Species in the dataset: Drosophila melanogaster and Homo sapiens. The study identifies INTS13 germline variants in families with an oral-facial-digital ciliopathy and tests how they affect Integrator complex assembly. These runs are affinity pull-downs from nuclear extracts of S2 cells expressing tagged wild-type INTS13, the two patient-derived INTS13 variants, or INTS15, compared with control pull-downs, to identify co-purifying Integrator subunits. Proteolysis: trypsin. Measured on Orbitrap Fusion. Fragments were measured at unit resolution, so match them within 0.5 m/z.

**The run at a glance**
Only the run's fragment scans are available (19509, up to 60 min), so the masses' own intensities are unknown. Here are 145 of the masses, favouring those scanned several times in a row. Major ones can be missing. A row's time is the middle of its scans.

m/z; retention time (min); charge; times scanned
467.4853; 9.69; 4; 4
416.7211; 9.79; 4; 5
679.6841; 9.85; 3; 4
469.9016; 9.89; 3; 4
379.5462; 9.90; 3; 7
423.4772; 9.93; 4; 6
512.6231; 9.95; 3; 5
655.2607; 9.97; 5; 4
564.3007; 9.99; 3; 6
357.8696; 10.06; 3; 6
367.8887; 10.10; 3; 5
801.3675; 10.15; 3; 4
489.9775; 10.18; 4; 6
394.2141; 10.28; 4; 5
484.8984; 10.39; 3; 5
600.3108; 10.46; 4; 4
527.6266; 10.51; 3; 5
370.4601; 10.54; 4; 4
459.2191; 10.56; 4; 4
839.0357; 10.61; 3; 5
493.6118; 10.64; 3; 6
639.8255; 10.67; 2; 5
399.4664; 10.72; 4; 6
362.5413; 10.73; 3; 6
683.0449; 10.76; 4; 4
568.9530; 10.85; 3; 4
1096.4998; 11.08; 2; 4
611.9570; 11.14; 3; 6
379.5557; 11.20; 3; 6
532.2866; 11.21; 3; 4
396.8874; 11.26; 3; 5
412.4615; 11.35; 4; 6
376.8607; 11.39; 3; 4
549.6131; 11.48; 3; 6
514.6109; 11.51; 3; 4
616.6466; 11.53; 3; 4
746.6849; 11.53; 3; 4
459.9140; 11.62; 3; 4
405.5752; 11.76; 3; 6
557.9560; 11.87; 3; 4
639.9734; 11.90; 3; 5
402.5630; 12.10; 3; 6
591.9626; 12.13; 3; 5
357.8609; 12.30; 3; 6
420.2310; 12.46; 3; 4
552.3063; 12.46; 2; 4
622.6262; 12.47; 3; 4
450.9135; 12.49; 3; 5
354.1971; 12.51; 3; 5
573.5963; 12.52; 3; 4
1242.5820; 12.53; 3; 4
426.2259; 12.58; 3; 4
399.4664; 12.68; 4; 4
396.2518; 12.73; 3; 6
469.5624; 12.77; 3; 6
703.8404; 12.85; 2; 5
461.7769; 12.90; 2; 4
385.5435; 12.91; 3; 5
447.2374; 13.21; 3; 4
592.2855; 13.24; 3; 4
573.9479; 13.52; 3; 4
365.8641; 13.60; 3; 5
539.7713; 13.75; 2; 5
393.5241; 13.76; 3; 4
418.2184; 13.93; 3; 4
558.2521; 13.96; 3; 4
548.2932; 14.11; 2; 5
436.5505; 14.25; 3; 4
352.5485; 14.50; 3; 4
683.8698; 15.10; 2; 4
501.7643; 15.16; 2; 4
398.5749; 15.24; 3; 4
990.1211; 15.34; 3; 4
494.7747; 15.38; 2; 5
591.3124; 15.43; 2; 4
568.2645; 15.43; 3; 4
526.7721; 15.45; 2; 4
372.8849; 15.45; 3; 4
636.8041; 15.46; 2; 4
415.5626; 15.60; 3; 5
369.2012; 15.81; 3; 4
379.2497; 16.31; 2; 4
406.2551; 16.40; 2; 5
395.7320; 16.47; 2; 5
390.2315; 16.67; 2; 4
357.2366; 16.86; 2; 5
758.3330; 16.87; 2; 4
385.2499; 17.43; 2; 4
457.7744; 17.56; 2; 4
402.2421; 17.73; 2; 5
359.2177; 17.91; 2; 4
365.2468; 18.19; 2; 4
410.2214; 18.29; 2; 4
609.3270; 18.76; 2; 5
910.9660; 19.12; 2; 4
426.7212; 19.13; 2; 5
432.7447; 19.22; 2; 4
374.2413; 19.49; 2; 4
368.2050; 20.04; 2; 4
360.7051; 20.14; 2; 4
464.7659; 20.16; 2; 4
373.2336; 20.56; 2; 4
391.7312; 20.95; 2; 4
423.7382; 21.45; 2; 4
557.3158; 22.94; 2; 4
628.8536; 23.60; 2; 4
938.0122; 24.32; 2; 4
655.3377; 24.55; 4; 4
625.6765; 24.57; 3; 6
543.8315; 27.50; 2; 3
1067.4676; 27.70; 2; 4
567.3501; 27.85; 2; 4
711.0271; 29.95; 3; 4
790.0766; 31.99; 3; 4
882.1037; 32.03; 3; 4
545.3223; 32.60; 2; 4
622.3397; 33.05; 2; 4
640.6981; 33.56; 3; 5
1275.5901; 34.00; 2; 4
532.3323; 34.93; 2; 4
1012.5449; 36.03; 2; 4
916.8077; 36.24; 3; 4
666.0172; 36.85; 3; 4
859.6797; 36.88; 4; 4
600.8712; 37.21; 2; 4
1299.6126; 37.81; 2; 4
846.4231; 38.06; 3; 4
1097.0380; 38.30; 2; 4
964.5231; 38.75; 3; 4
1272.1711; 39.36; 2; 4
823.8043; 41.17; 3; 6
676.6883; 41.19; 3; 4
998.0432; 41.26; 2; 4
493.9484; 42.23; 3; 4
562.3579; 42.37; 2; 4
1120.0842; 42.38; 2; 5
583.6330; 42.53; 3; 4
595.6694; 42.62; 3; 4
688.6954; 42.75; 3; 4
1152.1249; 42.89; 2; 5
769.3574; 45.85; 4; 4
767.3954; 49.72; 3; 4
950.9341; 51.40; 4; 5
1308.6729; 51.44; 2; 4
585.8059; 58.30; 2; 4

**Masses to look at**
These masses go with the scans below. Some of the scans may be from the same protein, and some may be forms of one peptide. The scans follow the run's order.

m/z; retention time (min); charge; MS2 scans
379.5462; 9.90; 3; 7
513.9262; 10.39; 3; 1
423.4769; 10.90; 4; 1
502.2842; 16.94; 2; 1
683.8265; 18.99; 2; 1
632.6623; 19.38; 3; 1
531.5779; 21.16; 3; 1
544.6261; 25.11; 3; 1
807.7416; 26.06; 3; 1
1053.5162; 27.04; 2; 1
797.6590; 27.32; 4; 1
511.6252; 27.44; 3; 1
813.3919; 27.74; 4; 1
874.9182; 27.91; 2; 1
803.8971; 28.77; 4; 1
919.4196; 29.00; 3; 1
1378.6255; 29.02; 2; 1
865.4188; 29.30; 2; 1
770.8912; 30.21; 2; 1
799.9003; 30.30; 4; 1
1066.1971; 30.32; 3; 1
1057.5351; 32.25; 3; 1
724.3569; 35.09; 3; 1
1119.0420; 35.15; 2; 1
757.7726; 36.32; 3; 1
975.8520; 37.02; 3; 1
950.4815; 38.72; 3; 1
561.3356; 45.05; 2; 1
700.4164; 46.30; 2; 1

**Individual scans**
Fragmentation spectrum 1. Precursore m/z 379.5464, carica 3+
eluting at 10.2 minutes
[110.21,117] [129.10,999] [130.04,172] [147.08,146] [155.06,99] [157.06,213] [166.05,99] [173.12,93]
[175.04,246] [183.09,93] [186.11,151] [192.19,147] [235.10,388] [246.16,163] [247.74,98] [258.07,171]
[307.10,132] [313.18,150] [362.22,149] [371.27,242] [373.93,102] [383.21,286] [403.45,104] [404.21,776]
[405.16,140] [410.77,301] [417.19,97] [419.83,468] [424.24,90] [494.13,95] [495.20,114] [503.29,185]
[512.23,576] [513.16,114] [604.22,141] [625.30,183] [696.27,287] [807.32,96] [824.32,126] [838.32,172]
Peak labels:
110.21,imm(H)
129.10,y1-H2O
147.08,y1
307.10,y2
371.27,y6^2+
404.21,y3
405.16,y3 iso1
410.77,y7-H2O^2+
419.83,y7^2+
503.29,y4
512.23,y9^2+
604.22,y5
838.32,y7
Top candidate: IGKPHTVPC(+57.02)K [0.90]; alternatively QKLAYIMNR [0.05]
More than one sequence is compatible with the scan.
From: Small ribosomal subunit protein uS5 (RpS2, P31009, Drosophila melanogaster)

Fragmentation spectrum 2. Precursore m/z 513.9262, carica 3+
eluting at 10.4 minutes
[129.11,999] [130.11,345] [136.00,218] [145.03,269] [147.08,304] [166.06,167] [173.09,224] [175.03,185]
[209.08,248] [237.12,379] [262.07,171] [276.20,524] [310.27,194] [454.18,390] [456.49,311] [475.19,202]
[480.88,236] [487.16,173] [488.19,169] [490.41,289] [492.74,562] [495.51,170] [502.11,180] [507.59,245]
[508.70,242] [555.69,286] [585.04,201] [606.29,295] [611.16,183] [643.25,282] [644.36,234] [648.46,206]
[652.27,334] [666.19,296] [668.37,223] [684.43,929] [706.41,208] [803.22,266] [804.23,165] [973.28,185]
Peak labels:
129.11,y1-H2O
145.03,a2
147.08,y1
173.09,b2
456.49,y14^3+
487.16,y10^2+
490.41,y15^3+
555.69,y11^2+
606.29,y12^2+
666.19,y7
684.43,y14^2+
803.22,y8
804.23,y8 iso1
973.28,y10
Top candidate: ATGVTHAVHGNFSGGK [0.99]
From: Splicing factor 3B subunit 3 (Sf3b3, Q9W0M7, Drosophila melanogaster)

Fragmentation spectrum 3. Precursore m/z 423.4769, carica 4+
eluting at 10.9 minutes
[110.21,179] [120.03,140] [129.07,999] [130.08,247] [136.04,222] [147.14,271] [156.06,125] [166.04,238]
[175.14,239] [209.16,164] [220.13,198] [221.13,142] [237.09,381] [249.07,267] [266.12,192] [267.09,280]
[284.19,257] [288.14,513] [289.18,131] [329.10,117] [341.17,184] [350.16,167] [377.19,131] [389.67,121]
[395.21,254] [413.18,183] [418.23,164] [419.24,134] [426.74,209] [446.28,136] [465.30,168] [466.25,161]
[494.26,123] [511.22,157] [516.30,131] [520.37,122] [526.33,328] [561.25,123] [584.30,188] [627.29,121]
Peak labels: nothing assigned
Top candidate: no peptide assigned

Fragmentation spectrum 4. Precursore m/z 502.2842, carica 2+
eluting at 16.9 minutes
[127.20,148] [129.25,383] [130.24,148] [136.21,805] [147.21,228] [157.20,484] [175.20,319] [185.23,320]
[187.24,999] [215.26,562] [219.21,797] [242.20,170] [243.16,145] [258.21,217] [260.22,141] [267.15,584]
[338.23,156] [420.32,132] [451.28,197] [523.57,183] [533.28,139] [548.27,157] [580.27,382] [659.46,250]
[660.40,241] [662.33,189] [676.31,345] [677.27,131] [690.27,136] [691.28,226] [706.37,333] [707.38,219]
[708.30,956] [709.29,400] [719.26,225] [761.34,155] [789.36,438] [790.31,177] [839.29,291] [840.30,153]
Peak labels:
129.25,y1-H2O
147.21,y1
187.24,a2
215.26,b2
420.32,y4
548.27,y5
676.31,y6
677.27,y6 iso1
789.36,y7
790.31,y7 iso1
Top candidate: TLIQQAMAK [0.95]
From: Pre-mRNA-processing-splicing factor 8 (Prp8, A1Z8U0, Drosophila melanogaster)

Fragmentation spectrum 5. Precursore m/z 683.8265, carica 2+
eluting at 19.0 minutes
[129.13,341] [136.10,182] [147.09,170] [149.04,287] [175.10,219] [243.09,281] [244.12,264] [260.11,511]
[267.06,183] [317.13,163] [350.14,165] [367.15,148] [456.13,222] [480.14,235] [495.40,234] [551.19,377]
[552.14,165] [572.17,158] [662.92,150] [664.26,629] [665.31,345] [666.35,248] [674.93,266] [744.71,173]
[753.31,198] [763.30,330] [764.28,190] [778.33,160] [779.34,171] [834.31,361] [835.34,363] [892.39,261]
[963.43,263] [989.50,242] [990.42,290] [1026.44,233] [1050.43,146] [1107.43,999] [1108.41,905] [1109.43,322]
Peak labels:
175.10,y1
243.09,b2-NH3
260.11,b2
317.13,b3
480.14,y4
551.19,y5
552.14,y5 iso1
664.26,y6
665.31,y6 iso1
674.93,prec-H2O^2+
763.30,y7
764.28,y7 iso1
834.31,y8
963.43,y9
990.42,a10
1050.43,y10
1107.43,y11
Top candidate: MQGSEAVLAMSSR [0.99]
From: Splicing factor 3B subunit 3 (Sf3b3, Q9W0M7, Drosophila melanogaster)

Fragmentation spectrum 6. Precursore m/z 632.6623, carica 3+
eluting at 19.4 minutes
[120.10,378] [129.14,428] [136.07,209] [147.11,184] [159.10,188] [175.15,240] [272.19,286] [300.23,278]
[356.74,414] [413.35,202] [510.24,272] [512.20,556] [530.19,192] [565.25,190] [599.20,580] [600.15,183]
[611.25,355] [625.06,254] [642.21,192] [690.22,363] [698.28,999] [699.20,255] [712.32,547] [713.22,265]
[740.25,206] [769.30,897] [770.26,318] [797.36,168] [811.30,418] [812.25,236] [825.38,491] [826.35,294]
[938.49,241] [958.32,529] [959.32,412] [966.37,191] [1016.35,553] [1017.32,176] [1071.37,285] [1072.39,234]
Peak labels:
120.10,imm(F)
129.14,a1
175.15,y1
272.19,y2
300.23,b5^2+
356.74,b6^2+
413.35,b7^2+
510.24,y4
599.20,b5
600.15,b5 iso1
712.32,b6
740.25,y6
797.36,a7
811.30,y7
812.25,y7 iso1
825.38,b7
826.35,b7 iso1
938.49,b8
958.32,y8
959.32,y8 iso1
1071.37,y9
1072.39,y9 iso1
Top candidate: RAENQLIIFADDTHPR [0.99]
From: Splicing factor 3B subunit 3 (Sf3b3, Q9W0M7, Drosophila melanogaster)

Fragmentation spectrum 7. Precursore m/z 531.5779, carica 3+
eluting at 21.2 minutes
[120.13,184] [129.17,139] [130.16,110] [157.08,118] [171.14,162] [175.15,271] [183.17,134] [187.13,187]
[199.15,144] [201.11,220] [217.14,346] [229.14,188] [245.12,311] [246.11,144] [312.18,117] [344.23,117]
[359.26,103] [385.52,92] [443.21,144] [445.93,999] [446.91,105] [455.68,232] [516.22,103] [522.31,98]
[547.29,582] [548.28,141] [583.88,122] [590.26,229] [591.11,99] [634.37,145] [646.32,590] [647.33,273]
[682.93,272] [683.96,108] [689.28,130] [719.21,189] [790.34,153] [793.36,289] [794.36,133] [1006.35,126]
Peak labels:
120.13,imm(F)
157.08,y1-H2O or y2^2+
175.15,y1
201.11,a2
229.14,b2
312.18,y2
443.21,y3
455.68,y11^3+
583.88,y9^2+
590.26,y4
591.11,y4 iso1
634.37,y10^2+
682.93,y11^2+
719.21,y5
1006.35,y8
Top candidate: IDPTC(+57.02)SSLEFMHR [0.99]
From: Splicing factor 3B subunit 3 (Sf3b3, Q9W0M7, Drosophila melanogaster)

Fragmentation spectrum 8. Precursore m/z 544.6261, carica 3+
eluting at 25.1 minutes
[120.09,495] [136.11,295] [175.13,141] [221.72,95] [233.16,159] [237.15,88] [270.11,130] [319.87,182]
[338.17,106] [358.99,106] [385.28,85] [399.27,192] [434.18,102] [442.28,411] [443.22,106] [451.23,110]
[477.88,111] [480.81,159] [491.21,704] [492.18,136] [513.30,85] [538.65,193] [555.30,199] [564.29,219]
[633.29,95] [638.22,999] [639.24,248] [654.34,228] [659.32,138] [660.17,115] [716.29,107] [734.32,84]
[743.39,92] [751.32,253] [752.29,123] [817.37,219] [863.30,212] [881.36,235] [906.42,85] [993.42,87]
Peak labels:
120.09,imm(F)
175.13,y1
237.15,b2
338.17,b3
434.18,y3
451.23,b4
491.21,y4
492.18,y4 iso1
538.65,prec-H2O^3+
564.29,b5
633.29,b6-H2O
638.22,y5
639.24,y5 iso1
734.32,y6-NH3 or b7-H2O
751.32,y6
863.30,y7-NH3 or b8-H2O
881.36,b8
Top candidate: VHTLLSTEIFGC(+57.02)VR [0.99]
From: Splicing factor 3B subunit 3 (Sf3b3, Q9W0M7, Drosophila melanogaster)

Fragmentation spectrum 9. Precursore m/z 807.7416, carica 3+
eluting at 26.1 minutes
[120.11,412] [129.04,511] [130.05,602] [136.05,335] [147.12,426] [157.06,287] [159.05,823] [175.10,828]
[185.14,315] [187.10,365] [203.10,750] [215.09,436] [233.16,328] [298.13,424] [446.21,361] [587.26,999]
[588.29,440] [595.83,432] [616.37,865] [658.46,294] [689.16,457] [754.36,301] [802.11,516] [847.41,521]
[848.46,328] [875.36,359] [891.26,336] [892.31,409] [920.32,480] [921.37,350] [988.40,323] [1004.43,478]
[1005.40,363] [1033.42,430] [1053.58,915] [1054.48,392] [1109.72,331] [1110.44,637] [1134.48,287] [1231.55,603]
Peak labels:
129.04,y1-H2O
147.12,y1
159.05,imm(W)
175.10,a2
203.10,b2
298.13,b3-H2O
446.21,y3
595.83,b10^2+
616.37,y10^2+
754.36,b7
891.26,b8
920.32,y7
921.37,y7 iso1
988.40,b17^2+
1004.43,b9
1005.40,b9 iso1
1033.42,y8
1053.58,y17^2+
1110.44,y18^2+
1134.48,y9
1231.55,y10
Top candidate: TTITEAHHIWPTLTDEEWIK [0.99]
From: Pre-mRNA-processing-splicing factor 8 (Prp8, A1Z8U0, Drosophila melanogaster)

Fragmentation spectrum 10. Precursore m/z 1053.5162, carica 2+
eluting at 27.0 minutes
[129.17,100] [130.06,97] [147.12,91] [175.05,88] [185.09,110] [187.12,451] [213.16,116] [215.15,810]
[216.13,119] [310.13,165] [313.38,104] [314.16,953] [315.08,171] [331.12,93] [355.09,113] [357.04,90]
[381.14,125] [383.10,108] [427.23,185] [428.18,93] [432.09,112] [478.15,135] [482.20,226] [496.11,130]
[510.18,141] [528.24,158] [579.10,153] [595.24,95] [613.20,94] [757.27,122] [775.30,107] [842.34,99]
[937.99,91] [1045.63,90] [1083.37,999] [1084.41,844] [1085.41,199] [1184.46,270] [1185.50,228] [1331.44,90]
Peak labels:
147.12,y1
187.12,a2
215.15,b2
310.13,y2
314.16,b3
381.14,y3
427.23,b4
482.20,y4
510.18,b5-H2O
528.24,b5
595.24,y5
757.27,b7-H2O
775.30,b7
842.34,y7
1083.37,y10
1084.41,y10 iso1
1184.46,y11
1185.50,y11 iso1
1331.44,y12
Top candidate: TIVITC(+57.02)SFTPGSC(+57.02)SLTAYK [0.99]
From: Pre-mRNA-processing-splicing factor 8 (Prp8, A1Z8U0, Drosophila melanogaster)

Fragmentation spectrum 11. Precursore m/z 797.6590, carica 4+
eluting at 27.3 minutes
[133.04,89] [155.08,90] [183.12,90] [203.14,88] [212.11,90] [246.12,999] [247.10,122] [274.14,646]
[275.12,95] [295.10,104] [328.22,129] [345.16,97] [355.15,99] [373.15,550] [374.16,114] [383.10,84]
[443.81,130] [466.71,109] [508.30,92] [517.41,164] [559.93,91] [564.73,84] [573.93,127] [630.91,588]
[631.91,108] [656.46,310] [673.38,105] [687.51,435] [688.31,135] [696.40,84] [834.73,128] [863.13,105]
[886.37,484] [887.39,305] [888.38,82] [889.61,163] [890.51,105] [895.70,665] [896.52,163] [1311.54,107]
Peak labels:
133.04,a1
212.11,y3^2+
246.12,a2
274.14,b2
345.16,a3
355.15,b3-H2O
373.15,b3
374.16,b3 iso1
443.81,y7^2+
656.46,y11^2+
673.38,y17^3+
863.13,y22^3+
886.37,y7
887.39,y7 iso1
895.70,y23^3+
1311.54,y11
Top candidate: C(+57.02)IVMPPQWGTHQTINLPNTLPTHQYLK [0.90]
From: Pre-mRNA-processing-splicing factor 8 (Prp8, A1Z8U0, Drosophila melanogaster)

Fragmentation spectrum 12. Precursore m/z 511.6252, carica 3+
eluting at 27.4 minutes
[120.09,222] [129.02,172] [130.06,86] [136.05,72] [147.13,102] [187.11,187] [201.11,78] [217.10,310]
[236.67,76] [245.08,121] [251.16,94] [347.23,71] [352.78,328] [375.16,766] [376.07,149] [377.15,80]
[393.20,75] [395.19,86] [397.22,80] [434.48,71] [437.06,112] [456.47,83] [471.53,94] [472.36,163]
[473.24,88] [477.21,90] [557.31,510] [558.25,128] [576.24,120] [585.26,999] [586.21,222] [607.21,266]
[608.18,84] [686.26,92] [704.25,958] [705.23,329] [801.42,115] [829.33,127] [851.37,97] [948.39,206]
Peak labels:
120.09,imm(F)
129.02,a1 or y1-H2O
136.05,imm(Y)
147.13,y1
236.67,b4^2+
347.23,a3
352.78,y6^2+
375.16,b3
376.07,b3 iso1
397.22,y3
557.31,a5
585.26,b5
586.21,b5 iso1
607.21,y5
608.18,y5 iso1
686.26,y6-H2O
704.25,y6
705.23,y6 iso1
829.33,b7
851.37,y7
948.39,y8
Top candidate: RFAPIPFPPLSYK [0.99]
From: Pre-mRNA-processing-splicing factor 8 (Prp8, A1Z8U0, Drosophila melanogaster)

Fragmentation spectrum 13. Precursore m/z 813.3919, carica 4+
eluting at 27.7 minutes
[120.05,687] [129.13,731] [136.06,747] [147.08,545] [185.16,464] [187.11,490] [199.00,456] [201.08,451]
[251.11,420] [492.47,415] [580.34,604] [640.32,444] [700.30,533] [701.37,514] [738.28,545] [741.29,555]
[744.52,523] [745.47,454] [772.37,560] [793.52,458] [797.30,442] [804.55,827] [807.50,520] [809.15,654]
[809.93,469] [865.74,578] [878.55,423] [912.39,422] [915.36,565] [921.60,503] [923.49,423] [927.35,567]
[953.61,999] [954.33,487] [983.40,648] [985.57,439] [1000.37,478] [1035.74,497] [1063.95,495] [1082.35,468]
Peak labels: nothing assigned
Top candidate: unidentified

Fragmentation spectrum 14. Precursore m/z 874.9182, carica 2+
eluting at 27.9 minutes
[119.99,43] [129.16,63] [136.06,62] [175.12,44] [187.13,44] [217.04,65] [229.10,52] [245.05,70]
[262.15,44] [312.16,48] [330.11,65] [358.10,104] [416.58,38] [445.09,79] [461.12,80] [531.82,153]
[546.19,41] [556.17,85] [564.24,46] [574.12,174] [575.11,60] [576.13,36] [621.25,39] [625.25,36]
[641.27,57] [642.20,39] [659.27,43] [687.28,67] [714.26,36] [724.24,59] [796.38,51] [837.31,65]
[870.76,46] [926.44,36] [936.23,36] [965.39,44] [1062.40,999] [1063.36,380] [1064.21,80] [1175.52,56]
Peak labels:
119.99,imm(F)
175.12,y1
217.04,b2
312.16,b3-H2O
330.11,b3
445.09,b4
531.82,y10^2+
556.17,b5-H2O
564.24,y5
574.12,b5
575.11,b5 iso1
659.27,a6
687.28,b6
724.24,y6
837.31,y7
965.39,y9
1062.40,y10
1063.36,y10 iso1
1175.52,y11
Top candidate: TDIDEIPGALC(+57.02)GFQGR [0.99]
From: Splicing factor 3B subunit 3 (Sf3b3, Q9W0M7, Drosophila melanogaster)

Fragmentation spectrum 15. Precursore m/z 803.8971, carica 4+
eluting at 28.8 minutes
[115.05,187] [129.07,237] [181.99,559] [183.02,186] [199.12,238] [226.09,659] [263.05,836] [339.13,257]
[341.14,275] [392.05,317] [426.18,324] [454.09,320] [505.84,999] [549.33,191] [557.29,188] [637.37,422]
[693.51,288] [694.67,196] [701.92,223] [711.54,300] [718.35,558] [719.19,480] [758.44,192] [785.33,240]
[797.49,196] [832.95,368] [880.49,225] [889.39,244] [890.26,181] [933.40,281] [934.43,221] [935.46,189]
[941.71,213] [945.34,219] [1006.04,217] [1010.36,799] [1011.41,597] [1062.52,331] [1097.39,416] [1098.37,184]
Peak labels:
129.07,y1-H2O
263.05,b2
392.05,b3
505.84,y9^2+
549.33,y10^2+
557.29,y5
711.54,b12^2+
718.35,y13^2+
785.33,y7
832.95,b14^2+
880.49,b15-H2O^2+
889.39,b15^2+
945.34,y17^2+
1010.36,y9
1011.41,y9 iso1
1097.39,y10
1098.37,y10 iso1
Top candidate: DM(+15.99)EPLGWIHTQPNELPQLSPQDITTHAK [0.90]
From: Pre-mRNA-processing-splicing factor 8 (Prp8, A1Z8U0, Drosophila melanogaster)

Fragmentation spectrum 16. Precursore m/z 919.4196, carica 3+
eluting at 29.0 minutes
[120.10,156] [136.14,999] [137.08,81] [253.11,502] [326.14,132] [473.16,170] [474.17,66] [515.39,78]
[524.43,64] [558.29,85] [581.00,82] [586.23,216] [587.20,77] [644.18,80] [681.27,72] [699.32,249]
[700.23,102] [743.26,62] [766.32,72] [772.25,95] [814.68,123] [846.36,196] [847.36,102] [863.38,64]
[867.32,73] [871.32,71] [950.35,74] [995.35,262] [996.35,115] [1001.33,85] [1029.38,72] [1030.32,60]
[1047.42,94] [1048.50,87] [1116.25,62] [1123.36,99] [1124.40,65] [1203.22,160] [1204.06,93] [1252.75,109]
Peak labels:
120.10,imm(F)
136.14,imm(Y)
253.11,y2
326.14,b3
473.16,b4
474.17,b4 iso1
524.43,b9^2+
558.29,a5
581.00,b10^2+
586.23,b5
587.20,b5 iso1
681.27,b6-H2O
699.32,b6
700.23,b6 iso1
846.36,b7
847.36,b7 iso1
867.32,y7
995.35,y9
996.35,y9 iso1
1047.42,b9
1123.36,y11
1124.40,y11 iso1
1203.22,b23^2+
1252.75,b24^2+
Top candidate: TSHFLLFSNLEDGGDGAGADREDVYA [0.90]
From: Pre-mRNA-processing-splicing factor 8 (Prp8, A1Z8U0, Drosophila melanogaster)

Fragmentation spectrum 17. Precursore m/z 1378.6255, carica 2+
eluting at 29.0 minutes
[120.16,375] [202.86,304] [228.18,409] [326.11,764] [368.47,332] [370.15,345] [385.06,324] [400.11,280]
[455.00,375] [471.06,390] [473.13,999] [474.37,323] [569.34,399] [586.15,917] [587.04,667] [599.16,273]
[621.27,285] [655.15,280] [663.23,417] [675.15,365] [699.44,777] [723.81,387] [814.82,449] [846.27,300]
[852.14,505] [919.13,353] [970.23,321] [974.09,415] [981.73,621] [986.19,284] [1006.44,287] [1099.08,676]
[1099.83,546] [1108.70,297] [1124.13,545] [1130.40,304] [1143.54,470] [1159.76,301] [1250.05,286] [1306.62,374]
The same neutral mass as scan 16, at another charge and at about the same time. The peaks in common include scan 16's b3, b4, b5, b6 and b7.
Peak labels:
120.16,imm(F)
326.11,b3
473.13,b4
586.15,b5
699.44,b6
846.27,b7
1143.54,b10-NH3
Top candidate: TSHFLLFSNLEDGGDGAGADREDVYA [0.60]
From: Pre-mRNA-processing-splicing factor 8 (Prp8, A1Z8U0, Drosophila melanogaster), if the peptide is right

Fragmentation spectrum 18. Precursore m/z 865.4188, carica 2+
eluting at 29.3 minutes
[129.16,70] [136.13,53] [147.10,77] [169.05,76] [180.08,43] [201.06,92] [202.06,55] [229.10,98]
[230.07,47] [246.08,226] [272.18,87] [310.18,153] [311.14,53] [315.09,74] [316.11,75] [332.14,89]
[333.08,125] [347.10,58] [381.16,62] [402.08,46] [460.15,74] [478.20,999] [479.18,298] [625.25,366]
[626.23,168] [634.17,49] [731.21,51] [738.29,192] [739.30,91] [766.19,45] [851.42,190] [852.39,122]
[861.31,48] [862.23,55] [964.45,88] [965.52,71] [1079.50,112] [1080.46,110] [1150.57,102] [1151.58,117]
Peak labels:
129.16,y1-H2O
136.13,imm(Y)
147.10,y1
229.10,b2-NH3
246.08,b2
310.18,y2
315.09,b3-H2O
316.11,b3-NH3
333.08,b3
381.16,y3
402.08,b4-H2O
460.15,y4-H2O
478.20,y4
479.18,y4 iso1
625.25,y5
626.23,y5 iso1
634.17,b6-NH3
738.29,y6
739.30,y6 iso1
766.19,b7
851.42,y7
852.39,y7 iso1
861.31,b8-H2O
862.23,b8-NH3
964.45,y8
1079.50,y9
1150.57,y10
Top candidate: MNSSC(+57.02)ADILLFPAYK [0.99]
From: Pre-mRNA-processing-splicing factor 8 (Prp8, A1Z8U0, Drosophila melanogaster)

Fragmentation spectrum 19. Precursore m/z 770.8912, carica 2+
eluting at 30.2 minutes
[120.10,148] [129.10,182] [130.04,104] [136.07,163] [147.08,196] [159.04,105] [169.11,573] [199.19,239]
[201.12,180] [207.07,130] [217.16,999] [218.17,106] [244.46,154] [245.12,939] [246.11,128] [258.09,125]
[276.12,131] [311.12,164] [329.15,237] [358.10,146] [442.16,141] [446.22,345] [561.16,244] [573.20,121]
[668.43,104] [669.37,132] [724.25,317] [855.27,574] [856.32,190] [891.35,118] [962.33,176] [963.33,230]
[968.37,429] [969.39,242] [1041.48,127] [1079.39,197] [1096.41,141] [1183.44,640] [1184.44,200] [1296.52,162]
Peak labels:
129.10,y1-H2O
136.07,imm(Y)
147.08,y1
217.16,a2
245.12,b2
258.09,y2-H2O
276.12,y2
358.10,b3
446.22,y4
561.16,y5
573.20,b5
669.37,b6-NH3
724.25,y6
855.27,y7
856.32,y7 iso1
962.33,b8-H2O
963.33,b8-NH3
968.37,y8
969.39,y8 iso1
1079.39,y9-NH3
1096.41,y9
1183.44,y10
1184.44,y10 iso1
1296.52,y11
Top candidate: LMISQLMYDGLEK [0.99]
From: Cleavage stimulation factor subunit 1 (CstF50, Q9V9V0, Drosophila melanogaster)

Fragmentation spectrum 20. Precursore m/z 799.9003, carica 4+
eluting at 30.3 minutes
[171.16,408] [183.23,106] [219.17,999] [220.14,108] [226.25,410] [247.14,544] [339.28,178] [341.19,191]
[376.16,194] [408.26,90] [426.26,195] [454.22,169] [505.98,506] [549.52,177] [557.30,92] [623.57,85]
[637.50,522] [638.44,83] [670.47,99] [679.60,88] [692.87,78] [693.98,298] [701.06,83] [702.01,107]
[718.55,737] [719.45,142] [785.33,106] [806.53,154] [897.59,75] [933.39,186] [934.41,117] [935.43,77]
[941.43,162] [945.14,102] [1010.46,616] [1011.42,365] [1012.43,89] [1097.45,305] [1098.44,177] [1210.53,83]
Compared with scan 15, this peptide measures about 15.99 Da lighter. Shared peaks include scan 15's y5, y7, y9, y9^2+, y10, y10^2+, y13^2+ and y17^2+. Shifted by that mass: that scan's b2 to 247.14, b3 to 376.16.
Peak labels:
219.17,a2
247.14,b2
376.16,b3
505.98,y9^2+
549.52,y10^2+
557.30,y5
670.47,y6
718.55,y13^2+
785.33,y7
941.43,y25^3+
945.14,y17^2+
1010.46,y9
1011.42,y9 iso1
1097.45,y10
1098.44,y10 iso1
1210.53,y11
Top candidate: DMEPLGWIHTQPNELPQLSPQDITTHAK [0.90]
From: Pre-mRNA-processing-splicing factor 8 (Prp8, A1Z8U0, Drosophila melanogaster)

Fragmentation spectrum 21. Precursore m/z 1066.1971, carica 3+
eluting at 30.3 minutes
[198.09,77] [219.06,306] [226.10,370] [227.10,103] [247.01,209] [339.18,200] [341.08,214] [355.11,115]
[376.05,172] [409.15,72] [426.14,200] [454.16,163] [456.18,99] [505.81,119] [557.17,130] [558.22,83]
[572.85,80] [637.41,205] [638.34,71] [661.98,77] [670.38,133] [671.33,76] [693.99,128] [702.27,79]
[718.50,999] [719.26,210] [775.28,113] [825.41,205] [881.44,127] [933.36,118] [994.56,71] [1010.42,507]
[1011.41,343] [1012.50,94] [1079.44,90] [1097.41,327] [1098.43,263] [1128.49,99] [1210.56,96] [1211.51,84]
Same neutral mass as scan 20, at another charge and at about the same time. Recurring here: scan 20's b3, y5, y6, y9, y9^2+, y10, y11 and y13^2+.
Peak labels:
219.06,a2
247.01,b2
355.11,y3
376.05,b3
456.18,y4
505.81,y9^2+
557.17,y5
670.38,y6
671.33,y6 iso1
718.50,y13^2+
775.28,y14^2+
881.44,b15^2+
1010.42,y9
1011.41,y9 iso1
1079.44,b9
1097.41,y10
1098.43,y10 iso1
1128.49,y20^2+
1210.56,y11
1211.51,y11 iso1
Top candidate: DMEPLGWIHTQPNELPQLSPQDITTHAK [0.90]
From: Pre-mRNA-processing-splicing factor 8 (Prp8, A1Z8U0, Drosophila melanogaster)

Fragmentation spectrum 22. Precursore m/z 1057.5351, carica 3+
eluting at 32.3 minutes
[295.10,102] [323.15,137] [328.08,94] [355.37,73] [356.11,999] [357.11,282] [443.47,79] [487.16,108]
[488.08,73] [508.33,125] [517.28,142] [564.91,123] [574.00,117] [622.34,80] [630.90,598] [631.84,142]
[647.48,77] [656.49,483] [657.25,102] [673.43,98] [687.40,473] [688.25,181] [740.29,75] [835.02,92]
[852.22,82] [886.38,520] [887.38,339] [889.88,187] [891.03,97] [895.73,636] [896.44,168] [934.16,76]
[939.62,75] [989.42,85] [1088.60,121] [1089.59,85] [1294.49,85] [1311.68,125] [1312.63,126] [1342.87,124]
Peak labels:
328.08,a3
356.11,b3
357.11,b3 iso1
487.16,b4
647.48,y11-H2O^2+
656.49,y11^2+
673.43,y17^3+
886.38,y7
887.38,y7 iso1
895.73,y23^3+
1088.60,y19^2+
1294.49,y22^2+ or y11-NH3
1311.68,y11
1312.63,y11 iso1
1342.87,y23^2+
Top candidate: C(+39.99)IVMPPQWGTHQTINLPNTLPTHQYLK [0.40]
From: Pre-mRNA-processing-splicing factor 8 (Prp8, A1Z8U0, Drosophila melanogaster), if the peptide is right

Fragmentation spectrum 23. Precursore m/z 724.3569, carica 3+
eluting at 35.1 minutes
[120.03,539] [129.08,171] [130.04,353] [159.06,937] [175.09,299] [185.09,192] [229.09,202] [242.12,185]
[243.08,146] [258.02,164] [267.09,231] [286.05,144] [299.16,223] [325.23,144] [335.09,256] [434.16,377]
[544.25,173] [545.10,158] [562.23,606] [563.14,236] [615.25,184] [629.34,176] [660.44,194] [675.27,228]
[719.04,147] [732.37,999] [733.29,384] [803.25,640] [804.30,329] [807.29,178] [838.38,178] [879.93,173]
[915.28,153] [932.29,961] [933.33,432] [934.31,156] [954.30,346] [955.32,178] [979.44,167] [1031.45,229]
Peak labels:
120.03,imm(F)
159.06,imm(W)
175.09,y1
267.09,a2
335.09,y2
434.16,y3
544.25,y4-H2O
562.23,y4
563.14,y4 iso1
675.27,y5
732.37,y6
733.29,y6 iso1
803.25,y7
804.30,y7 iso1
915.28,y8-NH3
932.29,y8
933.33,y8 iso1
954.30,b8
955.32,b8 iso1
1031.45,y9
Top candidate: FFQTTTLDWVEAGLQVC(+57.02)R [0.99]
From: Pre-mRNA-processing-splicing factor 8 (Prp8, A1Z8U0, Drosophila melanogaster)

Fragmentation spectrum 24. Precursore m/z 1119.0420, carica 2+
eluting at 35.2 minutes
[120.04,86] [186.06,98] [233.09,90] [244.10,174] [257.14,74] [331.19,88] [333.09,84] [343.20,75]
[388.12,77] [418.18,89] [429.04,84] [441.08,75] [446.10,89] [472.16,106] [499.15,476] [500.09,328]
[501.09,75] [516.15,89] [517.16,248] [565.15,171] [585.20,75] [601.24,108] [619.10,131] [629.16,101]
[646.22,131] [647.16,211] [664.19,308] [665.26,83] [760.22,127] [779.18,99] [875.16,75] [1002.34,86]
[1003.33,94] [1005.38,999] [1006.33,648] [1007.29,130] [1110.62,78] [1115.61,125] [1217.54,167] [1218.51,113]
Peak labels:
120.04,imm(F)
233.09,a2
244.10,y2
331.19,y3
418.18,y4
429.04,b4-NH3
446.10,b4
499.15,b5-H2O
517.16,b5
565.15,y5
646.22,b6-H2O or y6-H2O
647.16,b6-NH3
664.19,b6 or y6
760.22,b7-NH3
779.18,y7
1002.34,b9-H2O
1003.33,b9-NH3
1005.38,y9
1006.33,y9 iso1
1217.54,y11
1218.51,y11 iso1
Top candidate: EMANAFINEVLPEDVFSSPK [0.98]
From: Splicing factor 3B subunit 3 (Sf3b3, Q9W0M7, Drosophila melanogaster)

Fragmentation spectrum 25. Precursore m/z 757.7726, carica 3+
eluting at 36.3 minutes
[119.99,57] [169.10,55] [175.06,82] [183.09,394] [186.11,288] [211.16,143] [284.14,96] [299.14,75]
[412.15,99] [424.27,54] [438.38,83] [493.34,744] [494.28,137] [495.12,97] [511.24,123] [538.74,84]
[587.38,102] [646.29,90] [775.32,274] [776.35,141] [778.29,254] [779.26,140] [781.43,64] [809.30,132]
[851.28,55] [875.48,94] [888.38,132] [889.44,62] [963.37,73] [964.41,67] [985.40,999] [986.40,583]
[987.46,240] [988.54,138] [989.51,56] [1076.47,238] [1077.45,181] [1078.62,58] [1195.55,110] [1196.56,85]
Peak labels:
175.06,y1
186.11,b2
299.14,b3
493.34,y8^2+
538.74,b10^2+
587.38,b11^2+
646.29,y5
775.32,y6
776.35,y6 iso1
809.30,b7
888.38,y7
963.37,b9
985.40,y8
986.40,y8 iso1
1076.47,b10
1077.45,b10 iso1
1195.55,y10
1196.56,y10 iso1
Top candidate: ANIPWKVPGLPIPIENMILR [0.99]
From: Pre-mRNA-processing-splicing factor 8 (Prp8, A1Z8U0, Drosophila melanogaster)

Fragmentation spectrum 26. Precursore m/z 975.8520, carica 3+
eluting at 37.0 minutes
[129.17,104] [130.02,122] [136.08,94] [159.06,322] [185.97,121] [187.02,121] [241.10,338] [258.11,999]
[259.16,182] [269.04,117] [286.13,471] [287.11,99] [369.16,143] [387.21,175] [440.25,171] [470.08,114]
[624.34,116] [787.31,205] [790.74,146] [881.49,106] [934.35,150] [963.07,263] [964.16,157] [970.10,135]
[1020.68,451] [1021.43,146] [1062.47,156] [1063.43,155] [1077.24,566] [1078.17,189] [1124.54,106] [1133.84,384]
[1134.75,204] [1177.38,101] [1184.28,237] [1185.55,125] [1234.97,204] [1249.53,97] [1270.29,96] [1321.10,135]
Peak labels:
136.08,imm(Y)
159.06,imm(W)
258.11,a2
286.13,b2
369.16,b3-H2O
387.21,b3 or b7^2+
440.25,b4-H2O
787.31,y7
881.49,y16^2+
934.35,y8
963.07,y17^2+
970.10,prec-H2O^3+
1020.68,y18^2+
1062.47,y9
1077.24,y19^2+
1124.54,y20-H2O^2+
1133.84,y20^2+
1177.38,y10
1184.28,y21^2+
1234.97,y22^2+
1270.29,y23^2+
1321.10,y24^2+
Top candidate: WVTATTLLDYDTIAIADKFGNLSIQR [0.99]
From: Splicing factor 3B subunit 3 (Sf3b3, Q9W0M7, Drosophila melanogaster)

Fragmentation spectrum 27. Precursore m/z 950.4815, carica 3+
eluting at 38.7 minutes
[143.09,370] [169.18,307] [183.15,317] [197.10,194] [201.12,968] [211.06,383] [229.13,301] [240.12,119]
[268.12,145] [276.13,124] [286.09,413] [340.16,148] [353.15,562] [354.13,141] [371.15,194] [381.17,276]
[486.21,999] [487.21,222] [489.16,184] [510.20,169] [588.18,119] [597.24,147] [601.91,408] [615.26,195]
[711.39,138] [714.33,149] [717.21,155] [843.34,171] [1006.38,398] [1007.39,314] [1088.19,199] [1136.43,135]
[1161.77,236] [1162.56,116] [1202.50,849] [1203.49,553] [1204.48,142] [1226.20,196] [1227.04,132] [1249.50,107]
Peak labels:
201.12,a2
211.06,b2-H2O
229.13,b2
268.12,b3-H2O
276.13,y2
286.09,b3
371.15,y3-H2O or a4
381.17,b4-H2O
486.21,y4
487.21,y4 iso1
510.20,b5-H2O
597.24,y5-H2O
601.91,y10^2+
615.26,y5
711.39,b12^2+
714.33,y6
843.34,y7
1006.38,y8
1007.39,y8 iso1
1088.19,y18^2+
1161.77,y19^2+
1202.50,y10
1203.49,y10 iso1
1226.20,y20^2+
Top candidate: EVGIEFMDLYSHLIPVYEVEPLEK [0.99]
From: Pre-mRNA-processing-splicing factor 8 (Prp8, A1Z8U0, Drosophila melanogaster)

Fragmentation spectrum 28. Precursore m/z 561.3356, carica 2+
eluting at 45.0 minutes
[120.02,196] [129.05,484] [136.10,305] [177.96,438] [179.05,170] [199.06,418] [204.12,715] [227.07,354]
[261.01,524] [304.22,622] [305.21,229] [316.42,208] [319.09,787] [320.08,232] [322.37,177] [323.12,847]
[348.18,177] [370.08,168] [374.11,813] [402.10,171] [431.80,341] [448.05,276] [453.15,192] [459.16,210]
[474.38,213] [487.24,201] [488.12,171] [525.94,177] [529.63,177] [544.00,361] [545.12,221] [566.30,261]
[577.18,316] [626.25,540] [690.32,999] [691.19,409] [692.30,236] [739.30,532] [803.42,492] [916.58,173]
Peak labels: nothing assigned
Top candidate: no peptide assigned

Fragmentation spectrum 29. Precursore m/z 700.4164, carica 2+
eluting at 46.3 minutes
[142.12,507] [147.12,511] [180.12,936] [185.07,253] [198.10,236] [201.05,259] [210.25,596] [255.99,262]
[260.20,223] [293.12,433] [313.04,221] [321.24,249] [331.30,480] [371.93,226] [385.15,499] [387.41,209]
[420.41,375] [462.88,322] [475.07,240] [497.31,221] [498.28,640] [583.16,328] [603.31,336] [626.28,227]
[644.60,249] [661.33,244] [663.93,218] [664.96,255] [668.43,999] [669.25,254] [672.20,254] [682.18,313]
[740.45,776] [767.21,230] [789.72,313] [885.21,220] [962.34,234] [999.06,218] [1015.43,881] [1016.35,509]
Peak labels: nothing assigned
Top candidate: unknown

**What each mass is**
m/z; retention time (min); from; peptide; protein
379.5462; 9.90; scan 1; IGKPHTVPC(+57.02)K; RpS2
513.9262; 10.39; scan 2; ATGVTHAVHGNFSGGK; Sf3b3
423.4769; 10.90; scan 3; not assigned; -
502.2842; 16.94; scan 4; TLIQQAMAK; Prp8
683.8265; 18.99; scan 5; MQGSEAVLAMSSR; Sf3b3
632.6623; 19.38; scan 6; RAENQLIIFADDTHPR; Sf3b3
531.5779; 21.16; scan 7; IDPTC(+57.02)SSLEFMHR; Sf3b3
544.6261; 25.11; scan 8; VHTLLSTEIFGC(+57.02)VR; Sf3b3
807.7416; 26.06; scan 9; TTITEAHHIWPTLTDEEWIK; Prp8
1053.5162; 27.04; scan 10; TIVITC(+57.02)SFTPGSC(+57.02)SLTAYK; Prp8
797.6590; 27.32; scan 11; C(+57.02)IVMPPQWGTHQTINLPNTLPTHQYLK; Prp8
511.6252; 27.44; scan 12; RFAPIPFPPLSYK; Prp8
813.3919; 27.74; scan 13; not assigned; -
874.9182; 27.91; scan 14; TDIDEIPGALC(+57.02)GFQGR; Sf3b3
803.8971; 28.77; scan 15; DM(+15.99)EPLGWIHTQPNELPQLSPQDITTHAK; Prp8
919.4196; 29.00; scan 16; TSHFLLFSNLEDGGDGAGADREDVYA; Prp8
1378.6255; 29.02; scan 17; TSHFLLFSNLEDGGDGAGADREDVYA (uncertain); Prp8, if the peptide is right
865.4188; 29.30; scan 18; MNSSC(+57.02)ADILLFPAYK; Prp8
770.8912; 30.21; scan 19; LMISQLMYDGLEK; CstF50
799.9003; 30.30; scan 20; DMEPLGWIHTQPNELPQLSPQDITTHAK; Prp8
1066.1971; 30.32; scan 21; DMEPLGWIHTQPNELPQLSPQDITTHAK; Prp8
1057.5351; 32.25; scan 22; C(+39.99)IVMPPQWGTHQTINLPNTLPTHQYLK (only a guess); Prp8, if the peptide is right
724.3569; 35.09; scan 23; FFQTTTLDWVEAGLQVC(+57.02)R; Prp8
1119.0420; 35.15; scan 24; EMANAFINEVLPEDVFSSPK; Sf3b3
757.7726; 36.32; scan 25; ANIPWKVPGLPIPIENMILR; Prp8
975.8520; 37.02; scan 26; WVTATTLLDYDTIAIADKFGNLSIQR; Sf3b3
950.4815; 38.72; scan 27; EVGIEFMDLYSHLIPVYEVEPLEK; Prp8
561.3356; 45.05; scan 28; not assigned; -
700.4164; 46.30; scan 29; not assigned; -

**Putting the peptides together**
- Scans 2, 5, 6, 7, 8, 14, 24 and 26: 8 peptides of Splicing factor 3B subunit 3 (Sf3b3, Q9W0M7, Drosophila melanogaster). These scans cover residues 11-26, 50-63, 715-727, 846-865, 940-968 and 1026-1067 of its 1227 residues.
- Scans 4, 9, 10, 11, 12, 15, 16, 18, 20, 21, 23, 25 and 27: 11 peptides of Pre-mRNA-processing-splicing factor 8 (Prp8, A1Z8U0, Drosophila melanogaster). These scans cover residues 541-558, 782-801, 881-893, 953-976, 1682-1696, 1784-1792, 2019-2038, 2204-2258, 2271-2289 and 2371-2396 of its 2396 residues. Scans 17 and 22 may belong here too.